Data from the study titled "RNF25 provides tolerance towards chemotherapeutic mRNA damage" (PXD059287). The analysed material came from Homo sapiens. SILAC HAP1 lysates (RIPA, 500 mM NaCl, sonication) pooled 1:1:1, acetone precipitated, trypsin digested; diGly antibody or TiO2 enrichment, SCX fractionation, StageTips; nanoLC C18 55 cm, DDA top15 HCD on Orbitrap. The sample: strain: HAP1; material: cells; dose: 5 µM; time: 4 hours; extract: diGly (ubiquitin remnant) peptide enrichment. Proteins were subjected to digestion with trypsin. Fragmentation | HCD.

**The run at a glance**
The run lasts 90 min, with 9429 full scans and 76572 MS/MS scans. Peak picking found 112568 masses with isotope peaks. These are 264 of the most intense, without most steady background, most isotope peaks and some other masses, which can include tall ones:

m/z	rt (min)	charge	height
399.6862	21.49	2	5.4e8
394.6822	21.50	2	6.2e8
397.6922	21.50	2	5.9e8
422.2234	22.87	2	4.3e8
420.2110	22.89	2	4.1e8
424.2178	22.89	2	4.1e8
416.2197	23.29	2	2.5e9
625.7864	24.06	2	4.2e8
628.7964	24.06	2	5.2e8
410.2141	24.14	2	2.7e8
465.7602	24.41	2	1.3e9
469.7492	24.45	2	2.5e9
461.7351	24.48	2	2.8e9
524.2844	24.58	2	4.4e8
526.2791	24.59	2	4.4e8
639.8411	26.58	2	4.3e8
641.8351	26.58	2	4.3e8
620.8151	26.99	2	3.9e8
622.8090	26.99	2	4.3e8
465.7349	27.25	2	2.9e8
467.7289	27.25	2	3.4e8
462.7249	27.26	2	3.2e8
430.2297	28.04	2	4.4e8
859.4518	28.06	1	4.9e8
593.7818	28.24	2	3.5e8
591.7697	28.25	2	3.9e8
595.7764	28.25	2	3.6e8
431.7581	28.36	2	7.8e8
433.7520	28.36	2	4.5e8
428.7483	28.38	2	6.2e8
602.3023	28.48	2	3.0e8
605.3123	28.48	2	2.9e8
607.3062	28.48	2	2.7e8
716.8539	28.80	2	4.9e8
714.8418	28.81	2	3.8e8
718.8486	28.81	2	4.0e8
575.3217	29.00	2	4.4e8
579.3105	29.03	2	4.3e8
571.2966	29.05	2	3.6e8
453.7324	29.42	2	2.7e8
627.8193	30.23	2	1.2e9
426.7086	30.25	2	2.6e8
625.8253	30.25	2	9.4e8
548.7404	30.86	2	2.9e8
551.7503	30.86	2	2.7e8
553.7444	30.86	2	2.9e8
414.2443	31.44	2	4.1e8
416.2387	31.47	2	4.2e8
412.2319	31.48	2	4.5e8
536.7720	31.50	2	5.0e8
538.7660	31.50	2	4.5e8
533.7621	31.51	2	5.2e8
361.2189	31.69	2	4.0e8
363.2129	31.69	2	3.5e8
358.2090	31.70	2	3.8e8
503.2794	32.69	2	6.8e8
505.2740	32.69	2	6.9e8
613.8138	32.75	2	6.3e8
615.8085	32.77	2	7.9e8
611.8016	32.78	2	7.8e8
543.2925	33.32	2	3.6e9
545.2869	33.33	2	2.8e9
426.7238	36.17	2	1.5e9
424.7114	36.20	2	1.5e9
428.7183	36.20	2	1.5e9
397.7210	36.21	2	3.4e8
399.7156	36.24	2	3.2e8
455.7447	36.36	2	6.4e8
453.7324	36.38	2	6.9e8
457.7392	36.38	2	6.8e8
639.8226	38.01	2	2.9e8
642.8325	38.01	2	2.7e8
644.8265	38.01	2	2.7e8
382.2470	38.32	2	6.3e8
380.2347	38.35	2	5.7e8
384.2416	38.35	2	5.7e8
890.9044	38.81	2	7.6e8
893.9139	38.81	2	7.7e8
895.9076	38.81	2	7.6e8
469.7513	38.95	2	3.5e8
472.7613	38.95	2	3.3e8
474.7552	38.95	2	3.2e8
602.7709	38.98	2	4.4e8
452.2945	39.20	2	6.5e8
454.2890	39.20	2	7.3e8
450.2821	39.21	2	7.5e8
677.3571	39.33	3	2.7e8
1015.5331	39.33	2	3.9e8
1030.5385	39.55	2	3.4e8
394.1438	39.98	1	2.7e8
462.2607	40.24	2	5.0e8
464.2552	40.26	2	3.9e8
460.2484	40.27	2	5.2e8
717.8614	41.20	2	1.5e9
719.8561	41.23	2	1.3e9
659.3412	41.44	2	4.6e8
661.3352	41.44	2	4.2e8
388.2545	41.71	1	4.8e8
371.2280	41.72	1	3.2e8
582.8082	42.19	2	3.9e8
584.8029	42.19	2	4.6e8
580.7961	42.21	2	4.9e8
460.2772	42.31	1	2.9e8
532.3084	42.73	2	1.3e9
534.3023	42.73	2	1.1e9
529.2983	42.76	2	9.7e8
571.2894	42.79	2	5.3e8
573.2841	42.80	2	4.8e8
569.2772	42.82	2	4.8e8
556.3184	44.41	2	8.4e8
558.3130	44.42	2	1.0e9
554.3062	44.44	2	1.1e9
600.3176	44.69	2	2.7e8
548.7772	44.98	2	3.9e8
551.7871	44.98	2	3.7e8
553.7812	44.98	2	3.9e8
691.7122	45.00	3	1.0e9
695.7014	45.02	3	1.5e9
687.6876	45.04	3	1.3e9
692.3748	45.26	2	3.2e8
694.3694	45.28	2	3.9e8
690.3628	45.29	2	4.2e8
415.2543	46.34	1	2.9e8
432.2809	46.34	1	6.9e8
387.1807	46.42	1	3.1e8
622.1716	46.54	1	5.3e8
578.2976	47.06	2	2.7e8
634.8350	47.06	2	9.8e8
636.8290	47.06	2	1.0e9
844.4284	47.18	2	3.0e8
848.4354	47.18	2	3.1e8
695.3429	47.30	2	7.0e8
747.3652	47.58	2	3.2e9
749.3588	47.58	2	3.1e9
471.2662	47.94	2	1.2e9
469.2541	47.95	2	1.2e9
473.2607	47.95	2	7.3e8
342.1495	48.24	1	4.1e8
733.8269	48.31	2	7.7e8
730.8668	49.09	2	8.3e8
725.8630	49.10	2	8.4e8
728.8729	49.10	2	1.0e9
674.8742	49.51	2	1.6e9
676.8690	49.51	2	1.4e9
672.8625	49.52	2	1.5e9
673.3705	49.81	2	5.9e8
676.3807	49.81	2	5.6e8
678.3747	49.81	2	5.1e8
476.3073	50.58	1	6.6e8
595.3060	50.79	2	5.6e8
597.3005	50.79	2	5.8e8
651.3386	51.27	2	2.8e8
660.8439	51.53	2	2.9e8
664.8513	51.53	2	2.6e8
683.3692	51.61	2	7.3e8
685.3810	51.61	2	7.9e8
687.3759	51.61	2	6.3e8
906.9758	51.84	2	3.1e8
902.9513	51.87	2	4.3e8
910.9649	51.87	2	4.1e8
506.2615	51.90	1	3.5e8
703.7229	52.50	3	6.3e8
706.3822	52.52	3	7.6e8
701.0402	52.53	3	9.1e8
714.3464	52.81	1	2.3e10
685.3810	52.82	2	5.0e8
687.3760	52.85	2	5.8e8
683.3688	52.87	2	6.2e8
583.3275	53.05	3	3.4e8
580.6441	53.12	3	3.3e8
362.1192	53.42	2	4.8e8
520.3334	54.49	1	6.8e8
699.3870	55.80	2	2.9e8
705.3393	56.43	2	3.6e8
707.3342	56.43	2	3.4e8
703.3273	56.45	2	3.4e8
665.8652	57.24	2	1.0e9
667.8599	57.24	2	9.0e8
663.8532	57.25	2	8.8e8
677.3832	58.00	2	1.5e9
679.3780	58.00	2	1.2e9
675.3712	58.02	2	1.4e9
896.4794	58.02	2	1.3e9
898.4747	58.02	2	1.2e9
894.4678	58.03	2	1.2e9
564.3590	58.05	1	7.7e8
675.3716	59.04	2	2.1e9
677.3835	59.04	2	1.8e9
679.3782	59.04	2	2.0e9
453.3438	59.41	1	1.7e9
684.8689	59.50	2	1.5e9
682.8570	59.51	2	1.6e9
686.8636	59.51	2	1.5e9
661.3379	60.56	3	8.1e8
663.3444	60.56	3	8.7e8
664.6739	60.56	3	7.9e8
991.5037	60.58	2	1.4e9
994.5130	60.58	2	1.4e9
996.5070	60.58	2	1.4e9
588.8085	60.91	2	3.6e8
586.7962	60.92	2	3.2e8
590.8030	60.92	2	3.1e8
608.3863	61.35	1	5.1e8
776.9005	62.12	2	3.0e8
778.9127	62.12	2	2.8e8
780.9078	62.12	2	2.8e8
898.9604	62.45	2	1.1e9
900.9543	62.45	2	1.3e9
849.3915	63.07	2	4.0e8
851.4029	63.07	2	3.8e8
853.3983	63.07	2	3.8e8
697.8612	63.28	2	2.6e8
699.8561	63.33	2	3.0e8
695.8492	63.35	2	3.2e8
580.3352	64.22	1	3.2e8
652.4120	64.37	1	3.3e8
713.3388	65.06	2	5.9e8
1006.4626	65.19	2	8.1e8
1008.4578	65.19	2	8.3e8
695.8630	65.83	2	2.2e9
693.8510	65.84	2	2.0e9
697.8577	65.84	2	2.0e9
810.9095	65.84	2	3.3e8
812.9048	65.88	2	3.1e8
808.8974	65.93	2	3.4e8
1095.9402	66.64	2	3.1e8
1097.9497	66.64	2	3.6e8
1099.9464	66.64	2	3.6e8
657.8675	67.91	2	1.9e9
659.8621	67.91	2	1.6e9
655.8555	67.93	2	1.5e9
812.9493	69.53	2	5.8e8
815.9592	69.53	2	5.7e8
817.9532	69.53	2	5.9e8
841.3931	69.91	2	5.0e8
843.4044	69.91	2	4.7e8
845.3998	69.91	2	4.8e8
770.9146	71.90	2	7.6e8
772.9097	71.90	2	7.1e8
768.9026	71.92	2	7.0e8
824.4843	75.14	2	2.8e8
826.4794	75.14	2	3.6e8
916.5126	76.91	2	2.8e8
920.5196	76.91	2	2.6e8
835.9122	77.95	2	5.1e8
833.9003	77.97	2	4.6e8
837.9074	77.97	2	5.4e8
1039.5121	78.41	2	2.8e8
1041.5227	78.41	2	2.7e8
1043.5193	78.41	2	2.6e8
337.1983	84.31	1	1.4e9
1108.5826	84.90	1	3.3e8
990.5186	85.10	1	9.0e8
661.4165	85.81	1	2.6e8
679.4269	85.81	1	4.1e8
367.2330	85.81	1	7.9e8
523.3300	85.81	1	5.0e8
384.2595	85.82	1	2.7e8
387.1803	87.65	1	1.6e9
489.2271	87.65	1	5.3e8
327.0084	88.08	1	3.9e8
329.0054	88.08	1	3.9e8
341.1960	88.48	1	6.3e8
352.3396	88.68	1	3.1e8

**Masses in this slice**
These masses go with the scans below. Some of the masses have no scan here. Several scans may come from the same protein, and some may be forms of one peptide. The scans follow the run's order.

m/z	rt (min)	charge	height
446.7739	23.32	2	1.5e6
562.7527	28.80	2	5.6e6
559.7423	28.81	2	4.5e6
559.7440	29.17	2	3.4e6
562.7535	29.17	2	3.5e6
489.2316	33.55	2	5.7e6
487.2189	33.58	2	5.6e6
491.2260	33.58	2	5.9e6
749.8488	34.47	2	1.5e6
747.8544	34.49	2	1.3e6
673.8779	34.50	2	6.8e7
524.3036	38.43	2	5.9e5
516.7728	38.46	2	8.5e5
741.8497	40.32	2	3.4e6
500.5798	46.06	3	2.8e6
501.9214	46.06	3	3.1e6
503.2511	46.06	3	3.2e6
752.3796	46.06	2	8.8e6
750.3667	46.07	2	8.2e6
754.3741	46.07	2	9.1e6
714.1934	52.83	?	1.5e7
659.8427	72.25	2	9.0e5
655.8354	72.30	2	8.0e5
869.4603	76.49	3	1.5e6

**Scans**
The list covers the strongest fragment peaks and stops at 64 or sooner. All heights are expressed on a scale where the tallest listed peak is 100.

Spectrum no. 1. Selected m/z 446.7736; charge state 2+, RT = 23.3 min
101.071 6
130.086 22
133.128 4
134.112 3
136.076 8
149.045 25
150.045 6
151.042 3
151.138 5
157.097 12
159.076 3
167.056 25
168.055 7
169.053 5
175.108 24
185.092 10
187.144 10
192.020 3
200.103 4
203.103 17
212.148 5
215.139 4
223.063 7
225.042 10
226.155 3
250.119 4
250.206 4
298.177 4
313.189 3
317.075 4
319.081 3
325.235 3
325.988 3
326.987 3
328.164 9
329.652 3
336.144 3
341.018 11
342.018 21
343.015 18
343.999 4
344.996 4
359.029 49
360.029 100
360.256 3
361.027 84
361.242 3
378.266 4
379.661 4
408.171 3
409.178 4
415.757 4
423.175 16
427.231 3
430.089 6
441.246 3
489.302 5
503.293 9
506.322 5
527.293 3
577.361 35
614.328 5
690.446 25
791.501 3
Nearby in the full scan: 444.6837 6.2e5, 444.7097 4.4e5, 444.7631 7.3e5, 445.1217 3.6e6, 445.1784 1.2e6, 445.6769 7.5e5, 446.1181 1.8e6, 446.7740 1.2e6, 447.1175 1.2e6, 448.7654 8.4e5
Labelled peaks: nothing assigned
Possible peptides: unidentified

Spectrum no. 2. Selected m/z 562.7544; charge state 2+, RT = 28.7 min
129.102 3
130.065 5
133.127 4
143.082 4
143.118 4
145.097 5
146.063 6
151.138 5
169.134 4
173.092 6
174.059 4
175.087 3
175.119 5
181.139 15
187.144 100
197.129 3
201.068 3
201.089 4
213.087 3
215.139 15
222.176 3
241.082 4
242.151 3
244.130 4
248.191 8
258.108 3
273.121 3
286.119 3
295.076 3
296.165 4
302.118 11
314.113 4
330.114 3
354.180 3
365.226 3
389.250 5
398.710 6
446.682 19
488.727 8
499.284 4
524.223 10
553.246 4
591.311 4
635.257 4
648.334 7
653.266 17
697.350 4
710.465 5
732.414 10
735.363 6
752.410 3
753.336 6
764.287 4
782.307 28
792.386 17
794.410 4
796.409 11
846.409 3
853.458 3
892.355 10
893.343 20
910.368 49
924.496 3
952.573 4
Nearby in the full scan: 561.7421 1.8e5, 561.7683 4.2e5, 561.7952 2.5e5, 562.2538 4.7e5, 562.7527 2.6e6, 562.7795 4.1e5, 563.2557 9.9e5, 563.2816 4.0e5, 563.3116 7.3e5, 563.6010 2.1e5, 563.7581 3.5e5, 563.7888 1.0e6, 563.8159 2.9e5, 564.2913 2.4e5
Labelled peaks: 181.139 is y1 +R[+6.0201], 296.165 is y2 +D, 524.223 is y3 +C[+125.0477], 653.266 is y4 +E, 782.307 is y5 +E, 910.368 is y6 +Q, 215.139 is b2 +TL, 635.257 is y4-18, 892.355 is y6-18, 893.343 is y6-17, 446.682 is y6-18^2, 197.129 is b2-18, 187.144 is a2, 242.151 is int(LQ), 258.108 is int(QE)
Possible peptides:
1. TLQEEC[+125.0477]DR[+6.0201] - strong

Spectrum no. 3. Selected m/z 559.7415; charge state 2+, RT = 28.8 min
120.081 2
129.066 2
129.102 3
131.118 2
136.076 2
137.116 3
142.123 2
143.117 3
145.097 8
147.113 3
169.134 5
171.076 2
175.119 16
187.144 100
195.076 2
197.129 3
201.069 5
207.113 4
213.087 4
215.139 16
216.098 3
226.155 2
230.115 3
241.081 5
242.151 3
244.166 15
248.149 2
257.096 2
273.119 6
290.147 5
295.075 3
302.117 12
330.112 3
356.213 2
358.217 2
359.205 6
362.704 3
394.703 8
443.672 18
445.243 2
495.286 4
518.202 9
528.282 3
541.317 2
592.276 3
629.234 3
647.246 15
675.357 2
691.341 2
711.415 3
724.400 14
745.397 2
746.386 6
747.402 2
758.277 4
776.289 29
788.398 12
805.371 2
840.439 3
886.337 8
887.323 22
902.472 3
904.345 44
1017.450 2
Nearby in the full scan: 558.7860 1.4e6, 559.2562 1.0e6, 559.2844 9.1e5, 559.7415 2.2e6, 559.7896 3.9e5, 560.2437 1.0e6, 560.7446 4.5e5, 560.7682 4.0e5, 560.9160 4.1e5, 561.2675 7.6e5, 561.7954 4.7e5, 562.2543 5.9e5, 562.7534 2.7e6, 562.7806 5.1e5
Compared with scan 2, this peptide measures about 6.03 Da lighter. Recurring here: scan 2's b2. Shifted by that mass: that scan's y1 to 175.119, y2 to 290.147, y3 to 518.202, y4 to 647.246, y5 to 776.289.
Labelled peaks: 175.119 is y1 +R, 290.147 is y2 +D, 518.202 is y3 +C[+125.0477], 647.246 is y4 +E, 776.289 is y5 +E, 904.345 is y6 +Q, 215.139 is b2 +TL, 273.119 is y2-17, 629.234 is y4-18, 758.277 is y5-18, 886.337 is y6-18, 887.323 is y6-17, 443.672 is y6-18^2, 197.129 is b2-18, 187.144 is a2, 242.151 is int(LQ)
Possible peptides:
1. TLQEEC[+125.0477]DR - strong

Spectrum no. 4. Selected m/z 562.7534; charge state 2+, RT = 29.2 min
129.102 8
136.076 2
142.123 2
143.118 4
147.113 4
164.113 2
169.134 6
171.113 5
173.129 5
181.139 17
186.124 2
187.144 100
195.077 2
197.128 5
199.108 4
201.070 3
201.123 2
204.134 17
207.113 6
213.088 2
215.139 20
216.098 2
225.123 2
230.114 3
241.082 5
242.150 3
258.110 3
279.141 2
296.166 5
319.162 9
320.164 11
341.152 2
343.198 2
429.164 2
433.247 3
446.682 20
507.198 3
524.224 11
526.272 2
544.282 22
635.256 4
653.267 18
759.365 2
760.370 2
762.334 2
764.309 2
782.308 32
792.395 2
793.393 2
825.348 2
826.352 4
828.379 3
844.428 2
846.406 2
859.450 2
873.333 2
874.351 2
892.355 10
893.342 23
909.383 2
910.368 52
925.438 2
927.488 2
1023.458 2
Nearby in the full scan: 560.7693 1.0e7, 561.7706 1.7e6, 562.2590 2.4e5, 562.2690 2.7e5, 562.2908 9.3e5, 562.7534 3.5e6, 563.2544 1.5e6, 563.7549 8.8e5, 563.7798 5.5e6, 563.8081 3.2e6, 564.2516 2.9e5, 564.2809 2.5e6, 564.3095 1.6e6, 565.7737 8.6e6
The same precursor as scan 2 and at about the same time. The peaks in common include scan 2's b2, y1, y2, y3, y4, y5 and y6.
Labelled peaks: 181.139 is y1 +R[+6.0201], 296.166 is y2 +D, 524.224 is y3 +C[+125.0477], 653.267 is y4 +E, 782.308 is y5 +E, 910.368 is y6 +Q, 1023.458 is y7 +L, 215.139 is b2 +TL, 343.198 is b3 +Q, 164.113 is y1-17, 279.141 is y2-17, 507.198 is y3-17, 635.256 is y4-18, 892.355 is y6-18, 893.342 is y6-17, 446.682 is y6-18^2, 197.128 is b2-18, 187.144 is a2, 230.114 is int(QE-28), 242.150 is int(LQ), 258.110 is int(QE)
Possible peptides:
1. TLQEEC[+125.0477]DR[+6.0201] - strong

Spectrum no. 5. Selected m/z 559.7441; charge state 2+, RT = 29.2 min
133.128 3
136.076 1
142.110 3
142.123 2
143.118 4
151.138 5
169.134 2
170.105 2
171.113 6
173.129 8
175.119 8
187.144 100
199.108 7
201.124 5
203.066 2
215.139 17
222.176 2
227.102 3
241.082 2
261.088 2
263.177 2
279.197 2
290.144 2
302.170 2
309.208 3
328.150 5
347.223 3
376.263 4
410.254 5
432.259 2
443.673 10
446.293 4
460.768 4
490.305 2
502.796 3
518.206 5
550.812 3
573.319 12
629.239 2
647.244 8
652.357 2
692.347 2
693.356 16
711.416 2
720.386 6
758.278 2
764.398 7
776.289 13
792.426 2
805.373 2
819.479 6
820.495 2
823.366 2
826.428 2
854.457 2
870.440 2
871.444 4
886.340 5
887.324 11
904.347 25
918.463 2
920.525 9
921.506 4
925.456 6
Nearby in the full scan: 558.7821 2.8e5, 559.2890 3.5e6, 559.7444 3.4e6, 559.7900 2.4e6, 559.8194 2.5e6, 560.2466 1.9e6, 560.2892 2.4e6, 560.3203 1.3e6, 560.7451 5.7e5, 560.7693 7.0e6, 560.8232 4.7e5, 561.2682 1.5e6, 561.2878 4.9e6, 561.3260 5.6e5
The same precursor as scan 3 and at about the same time. Shared peaks include that scan's b2, y1, y2, y3, y4, y5 and y6.
Labelled peaks: 175.119 is y1 +R, 290.144 is y2 +D, 518.206 is y3 +C[+125.0477], 647.244 is y4 +E, 776.289 is y5 +E, 904.347 is y6 +Q, 215.139 is b2 +TL, 629.239 is y4-18, 758.278 is y5-18, 886.340 is y6-18, 887.324 is y6-17, 443.673 is y6-18^2, 187.144 is a2
Possible peptides:
1. TLQEEC[+125.0477]DR - strong

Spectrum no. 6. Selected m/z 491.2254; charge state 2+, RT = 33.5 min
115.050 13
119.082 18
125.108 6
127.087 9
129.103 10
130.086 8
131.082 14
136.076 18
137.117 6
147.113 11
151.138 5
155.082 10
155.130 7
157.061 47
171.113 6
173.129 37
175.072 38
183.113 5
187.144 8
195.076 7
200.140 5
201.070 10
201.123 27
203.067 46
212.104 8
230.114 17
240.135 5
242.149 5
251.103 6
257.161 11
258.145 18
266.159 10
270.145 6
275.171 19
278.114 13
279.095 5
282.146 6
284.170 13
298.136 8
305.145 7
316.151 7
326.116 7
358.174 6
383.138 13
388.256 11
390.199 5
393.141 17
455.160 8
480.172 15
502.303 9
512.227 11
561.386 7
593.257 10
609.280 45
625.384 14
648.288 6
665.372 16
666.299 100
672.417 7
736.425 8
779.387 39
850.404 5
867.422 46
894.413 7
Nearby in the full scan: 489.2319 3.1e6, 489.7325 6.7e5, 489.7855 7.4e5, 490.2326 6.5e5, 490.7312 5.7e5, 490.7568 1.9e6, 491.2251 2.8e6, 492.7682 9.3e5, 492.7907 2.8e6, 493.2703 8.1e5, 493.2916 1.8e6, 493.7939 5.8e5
Labelled peaks: 155.130 is y1 +K[+8.0142], 284.170 is y2 +E, 512.227 is y3 +C[+125.0477], 609.280 is y4 +P, 305.145 is y4^2, 666.299 is y5 +G, 779.387 is y6 +L, 390.199 is y6^2, 894.413 is y7 +D, 203.067 is b2 +SD, 316.151 is b3 +L, 137.117 is y1-18, 266.159 is y2-18, 648.288 is y5-18, 175.072 is a2, 383.138 is int(GPC[+125.0477]), 455.160 is int(PC[+125.0477]E)
Possible peptides:
1. SDLGPC[+125.0477]EK[+8.0142] - strong

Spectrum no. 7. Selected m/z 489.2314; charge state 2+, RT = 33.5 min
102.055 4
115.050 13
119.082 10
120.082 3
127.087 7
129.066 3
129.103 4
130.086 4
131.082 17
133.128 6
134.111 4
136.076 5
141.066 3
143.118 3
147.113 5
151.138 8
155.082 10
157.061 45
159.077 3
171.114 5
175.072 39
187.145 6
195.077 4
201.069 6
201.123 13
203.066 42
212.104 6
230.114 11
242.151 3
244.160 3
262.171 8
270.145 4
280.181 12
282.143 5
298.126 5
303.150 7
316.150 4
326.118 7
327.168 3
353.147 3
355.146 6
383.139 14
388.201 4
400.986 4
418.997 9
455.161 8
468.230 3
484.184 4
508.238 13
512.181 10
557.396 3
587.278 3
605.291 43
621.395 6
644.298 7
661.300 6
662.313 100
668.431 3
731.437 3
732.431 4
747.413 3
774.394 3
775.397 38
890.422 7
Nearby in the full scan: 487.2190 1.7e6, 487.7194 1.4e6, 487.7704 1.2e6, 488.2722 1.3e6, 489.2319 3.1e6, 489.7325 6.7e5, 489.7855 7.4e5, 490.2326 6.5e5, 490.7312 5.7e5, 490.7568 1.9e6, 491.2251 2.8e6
Compared with scan 6, this peptide measures about 3.99 Da lighter. The peaks in common include that scan's b2 and b3. Shifted by that mass, divided by the ion's charge: scan 6's y1 to 151.138, y2 to 280.181, y3 to 508.238, y4 to 605.291, y4^2 to 303.150.
Labelled peaks: 151.138 is y1 +K[+4.0251], 280.181 is y2 +E, 508.238 is y3 +C[+125.0477], 605.291 is y4 +P, 303.150 is y4^2, 662.313 is y5 +G, 775.397 is y6 +L, 388.201 is y6^2, 890.422 is y7 +D, 203.066 is b2 +SD, 316.150 is b3 +L, 133.128 is y1-18, 134.111 is y1-17, 262.171 is y2-18, 587.278 is y4-18, 644.298 is y5-18, 175.072 is a2, 127.087 is int(GP-28), 143.118 is int(LG-28), 155.082 is int(GP), 171.114 is int(LG), 326.118 is int(PC[+125.0477]), 383.139 is int(GPC[+125.0477]), 455.161 is int(PC[+125.0477]E), 512.181 is int(GPC[+125.0477]E), 102.055 is imm E
Possible peptides:
1. SDLGPC[+125.0477]EK[+4.0251] - strong

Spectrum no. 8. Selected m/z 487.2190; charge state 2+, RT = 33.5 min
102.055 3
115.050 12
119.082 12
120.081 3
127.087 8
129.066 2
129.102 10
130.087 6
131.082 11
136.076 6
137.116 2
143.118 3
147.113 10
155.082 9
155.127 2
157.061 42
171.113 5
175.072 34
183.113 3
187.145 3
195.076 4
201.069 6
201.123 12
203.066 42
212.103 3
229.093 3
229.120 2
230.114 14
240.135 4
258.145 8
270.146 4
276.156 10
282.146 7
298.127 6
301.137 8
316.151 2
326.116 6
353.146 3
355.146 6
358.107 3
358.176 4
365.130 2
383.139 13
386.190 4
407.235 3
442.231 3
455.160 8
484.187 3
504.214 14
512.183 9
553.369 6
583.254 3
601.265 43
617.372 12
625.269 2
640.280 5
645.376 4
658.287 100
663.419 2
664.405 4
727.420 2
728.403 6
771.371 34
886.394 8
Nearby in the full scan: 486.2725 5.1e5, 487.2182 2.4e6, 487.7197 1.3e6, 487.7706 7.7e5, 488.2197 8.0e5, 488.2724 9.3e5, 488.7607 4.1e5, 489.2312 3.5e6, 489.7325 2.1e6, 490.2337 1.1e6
Relative to scan 7, the neutral mass is about 4.02 Da lighter. Shared peaks include that scan's b2 and b3. Moved by the same mass, divided by the ion's charge: scan 7's y1 to 147.113, y2 to 276.156, y3 to 504.214, y4 to 601.265, y4^2 to 301.137.
Labelled peaks: 147.113 is y1 +K, 276.156 is y2 +E, 504.214 is y3 +C[+125.0477], 601.265 is y4 +P, 301.137 is y4^2, 658.287 is y5 +G, 771.371 is y6 +L, 386.190 is y6^2, 886.394 is y7 +D, 203.066 is b2 +SD, 316.151 is b3 +L, 129.102 is y1-18, 130.087 is y1-17, 258.145 is y2-18, 583.254 is y4-18, 640.280 is y5-18, 175.072 is a2, 127.087 is int(GP-28), 143.118 is int(LG-28), 155.082 is int(GP), 171.113 is int(LG), 201.123 is int(DL-28), 229.120 is int(DL), 326.116 is int(PC[+125.0477]), 358.107 is int(C[+125.0477]E), 383.139 is int(GPC[+125.0477]), 455.160 is int(PC[+125.0477]E), 512.183 is int(GPC[+125.0477]E), 102.055 is imm E
Possible peptides:
1. SDLGPC[+125.0477]EK - strong

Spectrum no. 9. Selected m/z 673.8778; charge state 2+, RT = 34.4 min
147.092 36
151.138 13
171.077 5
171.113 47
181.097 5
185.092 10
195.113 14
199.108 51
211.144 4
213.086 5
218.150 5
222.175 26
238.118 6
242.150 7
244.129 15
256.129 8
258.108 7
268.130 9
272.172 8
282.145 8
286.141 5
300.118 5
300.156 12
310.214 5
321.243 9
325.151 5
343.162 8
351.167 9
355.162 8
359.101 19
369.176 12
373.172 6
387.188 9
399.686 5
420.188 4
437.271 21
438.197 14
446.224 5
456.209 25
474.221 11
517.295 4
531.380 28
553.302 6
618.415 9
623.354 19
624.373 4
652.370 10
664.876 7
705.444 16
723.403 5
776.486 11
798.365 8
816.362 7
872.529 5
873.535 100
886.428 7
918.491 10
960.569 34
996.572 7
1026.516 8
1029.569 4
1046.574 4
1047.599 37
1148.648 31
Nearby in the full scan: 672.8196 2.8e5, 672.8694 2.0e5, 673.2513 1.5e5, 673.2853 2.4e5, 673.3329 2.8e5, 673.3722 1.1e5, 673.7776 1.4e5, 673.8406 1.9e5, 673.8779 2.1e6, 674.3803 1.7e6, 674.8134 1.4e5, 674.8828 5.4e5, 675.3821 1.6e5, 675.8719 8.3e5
Labelled peaks: 151.138 is y1 +K[Label:2H(4)], 222.175 is y2 +A, 321.243 is y3 +V, 531.380 is y5 +PL, 618.415 is y6 +S, 705.444 is y7 +S, 776.486 is y8 +A, 873.535 is y9 +P, 437.271 is y9^2, 960.569 is y10 +S, 1047.599 is y11 +S, 1148.648 is y12 +T, 623.354 is y13^2 +P, 199.108 is b2 +TP, 300.156 is b3 +T, 387.188 is b4 +S, 474.221 is b5 +S, 1026.516 is b11, 181.097 is b2-18, 282.145 is b3-18, 369.176 is b4-18, 456.209 is b5-18, 798.365 is b9-18, 171.113 is a2, 446.224 is a5, 664.876 is parent-18^2, 185.092 is int(SP), 211.144 is int(PL), 238.118 is int(SPA-18), 256.129 is int(SPA), 268.130 is int(PTS-18), 286.141 is int(PTS), 310.214 is int(PLV), 343.162 is int(SSPA), 373.172 is int(PTSS), 553.302 is int(PASSPL)
Possible peptides:
1. TPTSSPASSPLVAK[Label:2H(4)] - very strong

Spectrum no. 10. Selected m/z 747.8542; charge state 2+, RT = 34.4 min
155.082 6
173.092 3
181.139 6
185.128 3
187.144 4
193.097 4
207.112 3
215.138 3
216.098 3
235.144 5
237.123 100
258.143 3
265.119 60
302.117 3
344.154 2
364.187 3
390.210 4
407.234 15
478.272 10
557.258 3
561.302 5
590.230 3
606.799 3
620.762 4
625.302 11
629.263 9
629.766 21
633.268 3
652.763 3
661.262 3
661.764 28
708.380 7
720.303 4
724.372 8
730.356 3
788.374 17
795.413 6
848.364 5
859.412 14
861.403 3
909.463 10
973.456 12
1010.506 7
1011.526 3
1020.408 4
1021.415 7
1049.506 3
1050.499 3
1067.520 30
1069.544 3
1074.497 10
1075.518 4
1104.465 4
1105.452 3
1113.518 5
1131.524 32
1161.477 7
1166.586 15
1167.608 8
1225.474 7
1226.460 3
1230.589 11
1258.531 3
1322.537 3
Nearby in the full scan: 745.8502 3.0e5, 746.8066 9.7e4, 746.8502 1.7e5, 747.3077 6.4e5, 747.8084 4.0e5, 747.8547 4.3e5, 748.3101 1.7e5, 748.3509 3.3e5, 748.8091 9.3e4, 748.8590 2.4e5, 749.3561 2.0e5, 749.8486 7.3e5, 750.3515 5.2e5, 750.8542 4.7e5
Labelled peaks: 181.139 is y1 +R[Label:13C(6)], 407.234 is y3 +PE, 478.272 is y4 +A, 625.302 is y5 +M[Oxidation], 788.374 is y6 +Y, 859.412 is y7 +A, 973.456 is y8 +N, 1074.497 is y9 +T, 1131.524 is y10 +G, 1230.589 is y11 +V, 265.119 is b2 +TY, 364.187 is b3 +V, 390.210 is y3-17, 724.372 is y6-64, 795.413 is y7-64, 1010.506 is y9-64, 1067.520 is y10-64, 1113.518 is y10-18, 557.258 is y10-18^2, 1166.586 is y11-64, 606.799 is y11-18^2, 237.123 is a2, 216.098 is int(TN), 258.143 is int(VGT), 344.154 is int(GTNA)
Possible peptides:
1. TYVGTNAYM[Oxidation]APER[Label:13C(6)] - very strong

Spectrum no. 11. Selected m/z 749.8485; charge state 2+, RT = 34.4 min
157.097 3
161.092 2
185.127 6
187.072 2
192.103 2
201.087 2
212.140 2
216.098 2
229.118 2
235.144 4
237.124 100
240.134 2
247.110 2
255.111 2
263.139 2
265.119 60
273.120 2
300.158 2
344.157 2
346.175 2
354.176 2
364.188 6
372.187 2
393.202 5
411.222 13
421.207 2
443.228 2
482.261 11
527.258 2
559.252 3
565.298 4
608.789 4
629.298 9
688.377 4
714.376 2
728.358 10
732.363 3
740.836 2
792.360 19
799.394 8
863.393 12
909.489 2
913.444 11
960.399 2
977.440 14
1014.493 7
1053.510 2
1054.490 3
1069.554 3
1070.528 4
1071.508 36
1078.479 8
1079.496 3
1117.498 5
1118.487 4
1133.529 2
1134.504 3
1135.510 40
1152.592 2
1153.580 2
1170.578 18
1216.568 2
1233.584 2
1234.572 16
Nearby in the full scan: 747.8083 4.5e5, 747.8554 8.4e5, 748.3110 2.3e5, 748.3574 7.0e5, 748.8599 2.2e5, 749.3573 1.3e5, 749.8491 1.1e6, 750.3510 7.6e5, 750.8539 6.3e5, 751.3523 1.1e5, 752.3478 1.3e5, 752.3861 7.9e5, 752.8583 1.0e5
Compared with scan 10, the neutral mass is about 3.99 Da heavier. The peaks in common include that scan's b2 and b3. Moved by the same mass: scan 10's y1 to 185.127, y3 to 411.222, y4 to 482.261, y5 to 629.298, y6 to 792.360.
Labelled peaks: 185.127 is y1 +R[Label:13C(6)15N(4)], 411.222 is y3 +PE, 482.261 is y4 +A, 629.298 is y5 +M[Oxidation], 792.360 is y6 +Y, 863.393 is y7 +A, 977.440 is y8 +N, 1078.479 is y9 +T, 1135.510 is y10 +G, 1234.572 is y11 +V, 265.119 is b2 +TY, 364.188 is b3 +V, 421.207 is b4 +G, 565.298 is y5-64, 728.358 is y6-64, 799.394 is y7-64, 913.444 is y8-64, 1014.493 is y9-64, 1071.508 is y10-64, 1117.498 is y10-18, 1118.487 is y10-17, 559.252 is y10-18^2, 1170.578 is y11-64, 1216.568 is y11-18, 608.789 is y11-18^2, 247.110 is b2-18, 346.175 is b3-18, 237.124 is a2, 740.836 is parent-18^2, 157.097 is int(VG), 216.098 is int(TN), 235.144 is int(YV-28), 255.111 is int(GTN-18), 263.139 is int(YV), 273.120 is int(GTN), 344.157 is int(GTNA), 372.187 is int(VGTN)
Possible peptides:
1. TYVGTNAYM[Oxidation]APER[Label:13C(6)15N(4)] - very strong

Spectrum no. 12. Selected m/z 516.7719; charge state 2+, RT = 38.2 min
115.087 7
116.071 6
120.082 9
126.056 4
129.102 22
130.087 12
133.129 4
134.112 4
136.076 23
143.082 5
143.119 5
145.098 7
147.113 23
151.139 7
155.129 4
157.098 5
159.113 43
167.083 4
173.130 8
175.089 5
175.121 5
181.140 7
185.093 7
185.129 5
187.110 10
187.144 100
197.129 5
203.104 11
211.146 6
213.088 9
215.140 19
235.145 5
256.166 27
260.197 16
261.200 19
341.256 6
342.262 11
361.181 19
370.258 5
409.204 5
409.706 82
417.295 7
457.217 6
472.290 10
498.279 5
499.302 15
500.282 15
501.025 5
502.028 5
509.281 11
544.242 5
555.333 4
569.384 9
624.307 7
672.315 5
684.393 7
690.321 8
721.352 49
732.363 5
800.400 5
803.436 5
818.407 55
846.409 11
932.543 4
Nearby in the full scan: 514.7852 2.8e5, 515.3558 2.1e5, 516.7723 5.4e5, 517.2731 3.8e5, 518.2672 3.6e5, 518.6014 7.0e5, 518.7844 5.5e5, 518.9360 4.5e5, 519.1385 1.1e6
Labelled peaks: 147.113 is y1 +K, 624.307 is y5, 721.352 is y6 +P, 361.181 is y6^2, 818.407 is y7 +P, 409.706 is y7^2, 215.140 is b2 +TL, 129.102 is y1-18, 130.087 is y1-17, 800.400 is y7-18, 197.129 is b2-18, 187.144 is a2, 185.093 is int(PD-28), 211.146 is int(LP), 213.088 is int(PD), 544.242 is int(PPDFS), 120.082 is imm F
Possible peptides:
1. TLPPDFSQK - very strong

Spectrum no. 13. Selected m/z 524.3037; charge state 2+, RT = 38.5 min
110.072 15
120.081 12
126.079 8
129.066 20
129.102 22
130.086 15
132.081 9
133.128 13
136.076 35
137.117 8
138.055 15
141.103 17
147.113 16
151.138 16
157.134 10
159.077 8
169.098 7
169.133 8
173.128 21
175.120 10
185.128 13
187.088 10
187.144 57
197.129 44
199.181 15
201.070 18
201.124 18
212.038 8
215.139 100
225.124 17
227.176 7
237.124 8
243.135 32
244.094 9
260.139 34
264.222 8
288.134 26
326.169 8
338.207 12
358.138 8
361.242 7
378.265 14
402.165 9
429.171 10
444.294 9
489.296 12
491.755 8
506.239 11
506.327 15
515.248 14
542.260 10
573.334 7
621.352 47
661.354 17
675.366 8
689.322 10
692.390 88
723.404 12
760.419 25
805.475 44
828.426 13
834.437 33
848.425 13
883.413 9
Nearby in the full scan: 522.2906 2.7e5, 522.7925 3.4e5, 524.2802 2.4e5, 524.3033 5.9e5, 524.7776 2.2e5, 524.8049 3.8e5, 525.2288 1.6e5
Labelled peaks: 151.138 is y1 +K[Label:2H(4)], 264.222 is y2 +L, 378.265 is y3 +N, 506.327 is y4 +Q, 621.352 is y5 +D, 692.390 is y6 +A, 805.475 is y7 +L, 243.135 is b2 +EL, 133.128 is y1-18, 361.242 is y3-17, 489.296 is y4-17, 675.366 is y6-17, 225.124 is b2-18, 338.207 is b3-18, 215.139 is a2, 358.138 is int(DQN), 429.171 is int(ADQN)
Possible peptides:
1. ELLADQNLK[Label:2H(4)] - very strong

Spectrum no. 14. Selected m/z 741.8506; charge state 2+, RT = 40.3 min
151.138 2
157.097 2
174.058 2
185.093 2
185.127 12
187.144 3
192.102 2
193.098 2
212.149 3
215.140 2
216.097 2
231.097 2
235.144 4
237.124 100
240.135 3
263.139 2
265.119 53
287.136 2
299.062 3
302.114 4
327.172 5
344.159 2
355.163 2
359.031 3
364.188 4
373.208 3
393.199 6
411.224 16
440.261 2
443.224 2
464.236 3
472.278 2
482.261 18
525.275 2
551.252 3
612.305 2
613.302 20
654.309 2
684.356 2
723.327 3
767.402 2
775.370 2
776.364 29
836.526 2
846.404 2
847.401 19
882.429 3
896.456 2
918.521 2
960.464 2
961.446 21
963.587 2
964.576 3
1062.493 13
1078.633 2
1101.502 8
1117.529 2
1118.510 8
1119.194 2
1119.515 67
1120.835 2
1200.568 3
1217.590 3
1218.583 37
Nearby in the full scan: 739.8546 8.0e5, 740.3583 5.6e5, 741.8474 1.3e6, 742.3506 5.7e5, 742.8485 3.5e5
Compared with scan 11, this peptide measures about 16.00 Da lighter. Recurring here: that scan's b2, b3, y1, y3 and y4. Moved by the same mass: that scan's y5 to 613.302, y6 to 776.364, y7 to 847.401, y8 to 961.446, y9 to 1062.493.
Labelled peaks: 185.127 is y1 +R[Label:13C(6)15N(4)], 411.224 is y3 +PE, 482.261 is y4 +A, 613.302 is y5 +M, 776.364 is y6 +Y, 847.401 is y7 +A, 961.446 is y8 +N, 1062.493 is y9 +T, 1119.515 is y10 +G, 1218.583 is y11 +V, 265.119 is b2 +TY, 364.188 is b3 +V, 1101.502 is y10-18, 551.252 is y10-18^2, 1200.568 is y11-18, 237.124 is a2, 157.097 is int(VG), 216.097 is int(TN), 235.144 is int(YV-28), 263.139 is int(YV), 287.136 is int(TNA), 344.159 is int(GTNA)
Possible peptides:
1. TYVGTNAYMAPER[Label:13C(6)15N(4)] - very strong

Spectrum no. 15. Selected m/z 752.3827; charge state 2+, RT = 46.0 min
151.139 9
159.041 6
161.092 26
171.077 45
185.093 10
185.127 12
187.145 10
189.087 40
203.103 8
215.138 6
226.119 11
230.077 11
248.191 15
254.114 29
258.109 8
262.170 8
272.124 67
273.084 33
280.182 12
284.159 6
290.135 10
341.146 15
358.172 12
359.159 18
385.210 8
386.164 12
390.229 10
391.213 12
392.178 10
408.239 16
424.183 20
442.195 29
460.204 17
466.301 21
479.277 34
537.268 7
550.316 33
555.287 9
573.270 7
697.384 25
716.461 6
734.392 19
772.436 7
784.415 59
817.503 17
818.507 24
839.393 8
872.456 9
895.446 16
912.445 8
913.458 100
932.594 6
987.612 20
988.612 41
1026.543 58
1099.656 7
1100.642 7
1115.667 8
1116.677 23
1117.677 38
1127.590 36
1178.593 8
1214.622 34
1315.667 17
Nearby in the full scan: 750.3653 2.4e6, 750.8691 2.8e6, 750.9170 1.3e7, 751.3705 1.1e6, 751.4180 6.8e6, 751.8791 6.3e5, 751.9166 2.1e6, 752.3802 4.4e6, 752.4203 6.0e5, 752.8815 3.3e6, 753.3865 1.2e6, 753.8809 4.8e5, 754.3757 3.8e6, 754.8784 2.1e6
Labelled peaks: 151.139 is y1 +K[Label:2H(4)], 280.182 is y2 +E, 408.239 is y3 +Q, 479.277 is y4 +A, 550.316 is y5 +A, 697.384 is y6 +F, 784.415 is y7 +S, 913.458 is y8 +E, 1026.543 is y9 +I, 1127.590 is y10 +T, 1214.622 is y11 +S, 1315.667 is y12 +T, 189.087 is b2 +ST, 290.135 is b3 +T, 262.170 is y2-18, 390.229 is y3-18, 391.213 is y3-17, 895.446 is y8-18, 171.077 is b2-18, 272.124 is b3-18, 359.159 is b4-18, 460.204 is b5-18, 161.092 is a2, 185.093 is int(TT-18), 187.145 is int(TI-28), 203.103 is int(TT), 215.138 is int(TI), 258.109 is int(QE)
Possible peptides:
1. STTSTIESFAAQEK[Label:2H(4)] - very strong

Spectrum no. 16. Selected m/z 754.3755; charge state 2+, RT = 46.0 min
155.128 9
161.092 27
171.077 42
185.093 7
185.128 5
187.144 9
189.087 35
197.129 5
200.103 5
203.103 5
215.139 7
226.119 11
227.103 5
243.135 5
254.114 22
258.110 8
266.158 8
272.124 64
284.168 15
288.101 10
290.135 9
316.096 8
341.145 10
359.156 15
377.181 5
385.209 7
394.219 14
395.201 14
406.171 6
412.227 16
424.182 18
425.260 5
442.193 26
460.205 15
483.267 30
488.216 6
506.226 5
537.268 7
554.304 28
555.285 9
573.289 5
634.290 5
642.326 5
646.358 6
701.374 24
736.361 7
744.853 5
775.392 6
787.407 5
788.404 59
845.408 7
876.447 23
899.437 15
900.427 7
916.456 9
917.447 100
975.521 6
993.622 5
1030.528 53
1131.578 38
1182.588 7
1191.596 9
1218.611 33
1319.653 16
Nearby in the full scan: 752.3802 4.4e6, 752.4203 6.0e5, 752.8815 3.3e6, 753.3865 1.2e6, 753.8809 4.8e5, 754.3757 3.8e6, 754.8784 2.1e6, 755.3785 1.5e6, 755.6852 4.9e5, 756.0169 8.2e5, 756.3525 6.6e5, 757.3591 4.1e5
Against scan 15, this peptide measures about 3.99 Da heavier. Shared peaks include that scan's b2 and b3. Moved by the same mass: scan 15's y1 to 155.128, y2 to 284.168, y3 to 412.227, y4 to 483.267, y5 to 554.304.
Labelled peaks: 155.128 is y1 +K[Label:13C(6)15N(2)], 284.168 is y2 +E, 412.227 is y3 +Q, 483.267 is y4 +A, 554.304 is y5 +A, 701.374 is y6 +F, 788.404 is y7 +S, 917.447 is y8 +E, 1030.528 is y9 +I, 1131.578 is y10 +T, 1218.611 is y11 +S, 1319.653 is y12 +T, 189.087 is b2 +ST, 290.135 is b3 +T, 266.158 is y2-18, 394.219 is y3-18, 395.201 is y3-17, 899.437 is y8-18, 900.427 is y8-17, 171.077 is b2-18, 272.124 is b3-18, 359.156 is b4-18, 460.205 is b5-18, 573.289 is b6-18, 161.092 is a2, 185.093 is int(TT-18), 187.144 is int(TI-28), 197.129 is int(TI-18), 200.103 is int(AQ), 203.103 is int(TT), 215.139 is int(TI), 243.135 is int(IE), 258.110 is int(QE), 377.181 is int(SFAA)
Possible peptides:
1. STTSTIESFAAQEK[Label:13C(6)15N(2)] - very strong

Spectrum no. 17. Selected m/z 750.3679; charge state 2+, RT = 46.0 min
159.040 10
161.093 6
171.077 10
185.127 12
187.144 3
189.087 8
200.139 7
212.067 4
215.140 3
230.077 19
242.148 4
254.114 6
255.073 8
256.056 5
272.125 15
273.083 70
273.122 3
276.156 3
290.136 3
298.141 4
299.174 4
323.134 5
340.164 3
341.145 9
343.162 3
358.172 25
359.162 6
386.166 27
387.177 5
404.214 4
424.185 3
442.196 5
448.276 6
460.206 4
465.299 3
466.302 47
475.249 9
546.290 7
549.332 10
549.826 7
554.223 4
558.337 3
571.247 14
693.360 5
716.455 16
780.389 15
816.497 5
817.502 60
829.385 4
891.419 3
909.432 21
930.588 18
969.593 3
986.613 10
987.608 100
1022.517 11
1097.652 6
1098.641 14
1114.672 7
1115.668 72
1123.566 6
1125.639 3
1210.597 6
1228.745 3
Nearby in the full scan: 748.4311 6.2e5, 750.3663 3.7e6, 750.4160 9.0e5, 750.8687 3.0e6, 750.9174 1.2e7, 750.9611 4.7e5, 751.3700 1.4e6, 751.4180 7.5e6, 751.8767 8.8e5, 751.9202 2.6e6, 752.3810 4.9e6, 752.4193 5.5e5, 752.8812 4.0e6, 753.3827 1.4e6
Against scan 15, this peptide measures about 4.03 Da lighter. Recurring here: scan 15's b2 and b3. Shifted by that mass: scan 15's y2 to 276.156, y3 to 404.214, y4 to 475.249, y5 to 546.290, y6 to 693.360.
Labelled peaks: 276.156 is y2 +EK, 404.214 is y3 +Q, 475.249 is y4 +A, 546.290 is y5 +A, 693.360 is y6 +F, 780.389 is y7 +S, 909.432 is y8 +E, 1022.517 is y9 +I, 1123.566 is y10 +T, 1210.597 is y11 +S, 189.087 is b2 +ST, 290.136 is b3 +T, 891.419 is y8-18, 171.077 is b2-18, 272.125 is b3-18, 460.206 is b5-18, 161.093 is a2
Possible peptides:
1. STTSTIESFAAQEK - very strong

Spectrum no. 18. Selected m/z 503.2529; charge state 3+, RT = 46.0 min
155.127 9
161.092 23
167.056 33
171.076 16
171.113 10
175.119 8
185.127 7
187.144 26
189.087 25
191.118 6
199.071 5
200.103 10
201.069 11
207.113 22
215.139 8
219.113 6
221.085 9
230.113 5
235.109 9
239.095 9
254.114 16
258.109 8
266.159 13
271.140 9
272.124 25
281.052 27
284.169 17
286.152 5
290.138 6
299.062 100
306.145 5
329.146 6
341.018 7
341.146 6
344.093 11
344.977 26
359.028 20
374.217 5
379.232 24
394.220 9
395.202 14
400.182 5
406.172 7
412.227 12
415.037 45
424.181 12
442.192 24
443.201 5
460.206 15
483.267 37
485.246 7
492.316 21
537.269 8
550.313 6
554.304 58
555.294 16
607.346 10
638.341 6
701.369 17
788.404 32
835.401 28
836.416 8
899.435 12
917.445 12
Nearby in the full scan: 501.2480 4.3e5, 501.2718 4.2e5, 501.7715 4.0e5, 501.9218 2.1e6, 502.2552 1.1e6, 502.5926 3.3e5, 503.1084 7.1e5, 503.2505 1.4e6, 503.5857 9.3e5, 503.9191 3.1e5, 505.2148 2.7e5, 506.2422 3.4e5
The same neutral mass as scan 16, in a different charge state and at about the same time. The peaks in common include that scan's y1, y2, y3, y4, y5, y6, y7 and y8.
Labelled peaks: 155.127 is y1 +K[Label:13C(6)15N(2)], 284.169 is y2 +E, 412.227 is y3 +Q, 483.267 is y4 +A, 554.304 is y5 +A, 701.369 is y6 +F, 788.404 is y7 +S, 917.445 is y8 +E, 189.087 is b2 +ST, 290.138 is b3 +T, 266.159 is y2-18, 394.220 is y3-18, 395.202 is y3-17, 899.435 is y8-18, 171.076 is b2-18, 272.124 is b3-18, 460.206 is b5-18, 161.092 is a2, 271.140 is int(AAQ), 306.145 is int(SFA), 329.146 is int(AQE), 400.182 is int(AAQE)
Possible peptides:
1. STTSTIESFAAQEK[Label:13C(6)15N(2)] - very strong

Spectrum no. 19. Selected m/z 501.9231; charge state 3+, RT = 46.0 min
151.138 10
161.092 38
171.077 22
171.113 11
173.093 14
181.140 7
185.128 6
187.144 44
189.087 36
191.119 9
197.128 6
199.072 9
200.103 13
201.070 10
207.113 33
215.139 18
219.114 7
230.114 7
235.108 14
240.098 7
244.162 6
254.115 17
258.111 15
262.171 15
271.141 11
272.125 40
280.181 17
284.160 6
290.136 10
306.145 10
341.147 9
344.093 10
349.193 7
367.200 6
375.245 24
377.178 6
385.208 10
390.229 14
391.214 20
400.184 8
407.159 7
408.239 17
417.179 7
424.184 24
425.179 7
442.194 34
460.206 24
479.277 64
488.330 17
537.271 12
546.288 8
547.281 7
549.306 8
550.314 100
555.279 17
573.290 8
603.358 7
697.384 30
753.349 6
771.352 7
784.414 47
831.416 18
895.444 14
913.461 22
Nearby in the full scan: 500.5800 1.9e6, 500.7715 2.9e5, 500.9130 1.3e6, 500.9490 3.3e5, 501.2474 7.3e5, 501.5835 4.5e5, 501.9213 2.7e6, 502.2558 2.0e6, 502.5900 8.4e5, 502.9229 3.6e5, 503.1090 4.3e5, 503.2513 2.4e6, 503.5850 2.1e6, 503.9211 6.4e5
The same neutral mass as scan 15, in a different charge state and at about the same time. Recurring here: that scan's y1, y2, y3, y4, y5, y6, y7 and y8.
Labelled peaks: 151.138 is y1 +K[Label:2H(4)], 280.181 is y2 +E, 408.239 is y3 +Q, 479.277 is y4 +A, 550.314 is y5 +A, 697.384 is y6 +F, 349.193 is y6^2, 784.414 is y7 +S, 913.461 is y8 +E, 189.087 is b2 +ST, 290.136 is b3 +T, 262.171 is y2-18, 390.229 is y3-18, 391.214 is y3-17, 895.444 is y8-18, 171.077 is b2-18, 272.125 is b3-18, 460.206 is b5-18, 573.290 is b6-18, 161.092 is a2, 187.144 is int(TI-28), 191.119 is int(FA-28), 197.128 is int(TI-18), 200.103 is int(AQ), 207.113 is int(SF-28), 215.139 is int(TI), 219.114 is int(FA), 230.114 is int(QE-28), 235.108 is int(SF), 240.098 is int(QE-18), 258.111 is int(QE), 271.141 is int(AAQ), 306.145 is int(SFA), 400.184 is int(AAQE)
Possible peptides:
1. STTSTIESFAAQEK[Label:2H(4)] - very strong

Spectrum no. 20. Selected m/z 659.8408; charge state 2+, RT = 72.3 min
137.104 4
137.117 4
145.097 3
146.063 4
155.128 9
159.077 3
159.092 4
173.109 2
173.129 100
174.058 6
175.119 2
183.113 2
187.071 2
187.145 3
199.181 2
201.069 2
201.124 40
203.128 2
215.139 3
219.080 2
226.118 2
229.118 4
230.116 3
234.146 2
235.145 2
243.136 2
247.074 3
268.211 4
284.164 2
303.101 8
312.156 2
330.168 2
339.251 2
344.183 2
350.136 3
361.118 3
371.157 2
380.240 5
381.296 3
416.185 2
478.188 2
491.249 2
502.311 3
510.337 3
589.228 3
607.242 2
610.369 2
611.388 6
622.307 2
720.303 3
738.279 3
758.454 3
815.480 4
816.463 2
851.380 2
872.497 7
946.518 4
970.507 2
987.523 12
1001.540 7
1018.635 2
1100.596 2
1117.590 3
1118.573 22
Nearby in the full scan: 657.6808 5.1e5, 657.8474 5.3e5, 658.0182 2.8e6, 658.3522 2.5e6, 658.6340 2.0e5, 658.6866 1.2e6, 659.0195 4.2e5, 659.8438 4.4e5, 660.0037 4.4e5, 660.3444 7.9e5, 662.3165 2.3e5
Labelled peaks: 155.128 is y1 +K[Label:13C(6)15N(2)], 268.211 is y2 +I, 381.296 is y3 +I, 510.337 is y4 +E, 611.388 is y5 +T, 758.454 is y6 +F, 872.497 is y7 +N, 987.523 is y8 +D, 1118.573 is y9 +M, 201.124 is b2 +SI, 137.117 is y1-18, 970.507 is y8-17, 183.113 is b2-18, 173.129 is a2, 215.139 is int(EI-28), 219.080 is int(MD-28), 243.136 is int(EI), 247.074 is int(MD), 344.183 is int(TEI), 361.118 is int(MDN), 491.249 is int(FTEI)
Possible peptides:
1. SIMDNFTEIIK[Label:13C(6)15N(2)] - very strong

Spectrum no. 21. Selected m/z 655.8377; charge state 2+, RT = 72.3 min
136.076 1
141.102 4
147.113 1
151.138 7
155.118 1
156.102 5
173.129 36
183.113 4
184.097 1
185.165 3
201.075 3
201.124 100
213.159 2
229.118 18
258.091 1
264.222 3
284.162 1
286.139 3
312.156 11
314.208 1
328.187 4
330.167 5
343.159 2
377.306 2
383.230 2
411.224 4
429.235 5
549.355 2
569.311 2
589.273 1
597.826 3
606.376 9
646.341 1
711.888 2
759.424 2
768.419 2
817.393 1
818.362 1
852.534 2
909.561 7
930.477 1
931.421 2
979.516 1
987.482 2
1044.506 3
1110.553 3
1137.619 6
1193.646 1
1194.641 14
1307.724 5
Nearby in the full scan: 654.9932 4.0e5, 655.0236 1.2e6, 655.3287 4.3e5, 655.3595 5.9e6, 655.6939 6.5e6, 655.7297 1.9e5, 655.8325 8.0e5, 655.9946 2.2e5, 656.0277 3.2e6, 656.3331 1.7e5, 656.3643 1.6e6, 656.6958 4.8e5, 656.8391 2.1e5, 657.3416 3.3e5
Compared with scan 20, the neutral mass is about 8.01 Da lighter. Recurring here: that scan's b2. Shifted by that mass: that scan's y8 to 979.516, y9 to 1110.553.
Labelled peaks: 147.113 is y1 +K, 979.516 is y8, 1110.553 is y9 +M, 201.124 is b2 +SI, 183.113 is b2-18, 173.129 is a2
Possible peptides:
1. SIMDNFTEIIK - strong

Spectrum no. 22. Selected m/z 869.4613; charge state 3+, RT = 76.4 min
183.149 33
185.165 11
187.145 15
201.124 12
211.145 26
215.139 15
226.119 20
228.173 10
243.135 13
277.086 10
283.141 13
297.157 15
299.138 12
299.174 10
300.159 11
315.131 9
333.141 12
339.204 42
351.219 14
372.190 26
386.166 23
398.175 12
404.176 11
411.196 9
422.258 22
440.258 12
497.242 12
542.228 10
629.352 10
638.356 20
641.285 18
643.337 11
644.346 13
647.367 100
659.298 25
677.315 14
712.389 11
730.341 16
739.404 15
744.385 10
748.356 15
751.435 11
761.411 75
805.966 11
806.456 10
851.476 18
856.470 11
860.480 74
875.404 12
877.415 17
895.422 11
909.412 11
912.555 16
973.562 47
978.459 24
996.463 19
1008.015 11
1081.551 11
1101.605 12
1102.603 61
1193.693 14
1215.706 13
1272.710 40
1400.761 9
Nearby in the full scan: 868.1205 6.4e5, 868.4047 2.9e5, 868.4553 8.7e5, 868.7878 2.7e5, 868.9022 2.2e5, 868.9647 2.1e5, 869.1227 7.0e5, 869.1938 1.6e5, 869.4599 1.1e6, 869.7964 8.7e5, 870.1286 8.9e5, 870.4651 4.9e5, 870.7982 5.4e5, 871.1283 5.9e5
Labelled peaks: 351.219 is y3 +AEK[Label:2H(4)], 422.258 is y4 +A, 647.367 is y6 +PQ, 761.411 is y7 +N, 860.480 is y8 +V, 973.562 is y9 +I, 1102.603 is y10 +E, 1215.706 is y11 +L, 1272.710 is y12 +G, 1400.761 is y13 +Q, 805.966 is y15^2 +PL, 856.470 is y16^2 +T, 333.141 is b4, 404.176 is b5 +A, 677.315 is b8 +SSV, 748.356 is b9 +A, 895.422 is b10 +F, 996.463 is b11 +T, 629.352 is y6-18, 744.385 is y7-17, 315.131 is b4-18, 386.166 is b5-18, 659.298 is b8-18, 730.341 is b9-18, 877.415 is b10-18, 978.459 is b11-18, 183.149 is int(PL-28), 211.145 is int(PL), 215.139 is int(LE-28), 226.119 is int(PQ), 243.135 is int(LE), 297.157 is int(PQA), 299.174 is int(LQG), 300.159 is int(GLE), 339.204 is int(PLQ), 638.356 is int(PLQGLE)
Possible peptides:
1. SSGTASSVAFTPLQGLEIVNPQAAEK[Label:2H(4)] - very strong

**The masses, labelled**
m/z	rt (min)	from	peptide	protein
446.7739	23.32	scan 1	unknown	-
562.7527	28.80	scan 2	TLQEEC[+125.0477]DR[+6.0201]	MED22
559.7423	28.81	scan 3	TLQEEC[+125.0477]DR	MED22
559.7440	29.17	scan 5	TLQEEC[+125.0477]DR	MED22
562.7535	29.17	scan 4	TLQEEC[+125.0477]DR[+6.0201]	MED22
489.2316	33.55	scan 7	SDLGPC[+125.0477]EK[+4.0251]	LUC7L3
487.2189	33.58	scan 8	SDLGPC[+125.0477]EK	LUC7L3
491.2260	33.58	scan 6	SDLGPC[+125.0477]EK[+8.0142]	LUC7L3
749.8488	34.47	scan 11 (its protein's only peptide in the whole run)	TYVGTNAYM[Oxidation]APER[Label:13C(6)15N(4)]	MAP2K5 (rests on one peptide)
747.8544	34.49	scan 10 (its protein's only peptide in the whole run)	TYVGTNAYM[Oxidation]APER[Label:13C(6)]	MAP2K5 (rests on one peptide)
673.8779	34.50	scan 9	TPTSSPASSPLVAK[Label:2H(4)]	RRP1B
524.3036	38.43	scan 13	ELLADQNLK[Label:2H(4)]	RRP1B
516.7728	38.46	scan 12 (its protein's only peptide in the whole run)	TLPPDFSQK	MBTD1 (rests on one peptide)
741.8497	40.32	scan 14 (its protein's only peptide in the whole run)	TYVGTNAYMAPER[Label:13C(6)15N(4)]	MAP2K5 (rests on one peptide)
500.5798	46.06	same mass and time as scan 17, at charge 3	STTSTIESFAAQEK	LUC7L3
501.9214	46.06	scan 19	STTSTIESFAAQEK[Label:2H(4)]	LUC7L3
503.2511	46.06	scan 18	STTSTIESFAAQEK[Label:13C(6)15N(2)]	LUC7L3
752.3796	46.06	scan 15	STTSTIESFAAQEK[Label:2H(4)]	LUC7L3
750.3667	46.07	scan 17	STTSTIESFAAQEK	LUC7L3
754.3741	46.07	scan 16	STTSTIESFAAQEK[Label:13C(6)15N(2)]	LUC7L3
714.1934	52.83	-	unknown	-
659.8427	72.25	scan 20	SIMDNFTEIIK[Label:13C(6)15N(2)]	MED22
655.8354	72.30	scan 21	SIMDNFTEIIK	MED22
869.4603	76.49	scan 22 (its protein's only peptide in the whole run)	SSGTASSVAFTPLQGLEIVNPQAAEK[Label:2H(4)]	PRPF31 (rests on one peptide)

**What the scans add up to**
- Scans 2, 3, 4, 5, 20 and 21: 2 peptides of Mediator of RNA polymerase II transcription subunit 22 (MED22, Q15528). These scans cover residues 28-38 and 107-114 of its 200 residues.
- Scans 6, 7, 8, 15, 16, 17, 18 and 19: 2 peptides of Luc7-like protein 3 (LUC7L3, O95232). These scans cover residues 53-60 and 174-187 of its 432 residues.
- Scans 9 and 13: 2 peptides of Ribosomal RNA processing protein 1 homolog B (RRP1B, Q14684). These scans cover residues 183-191 and 728-741 of its 758 residues.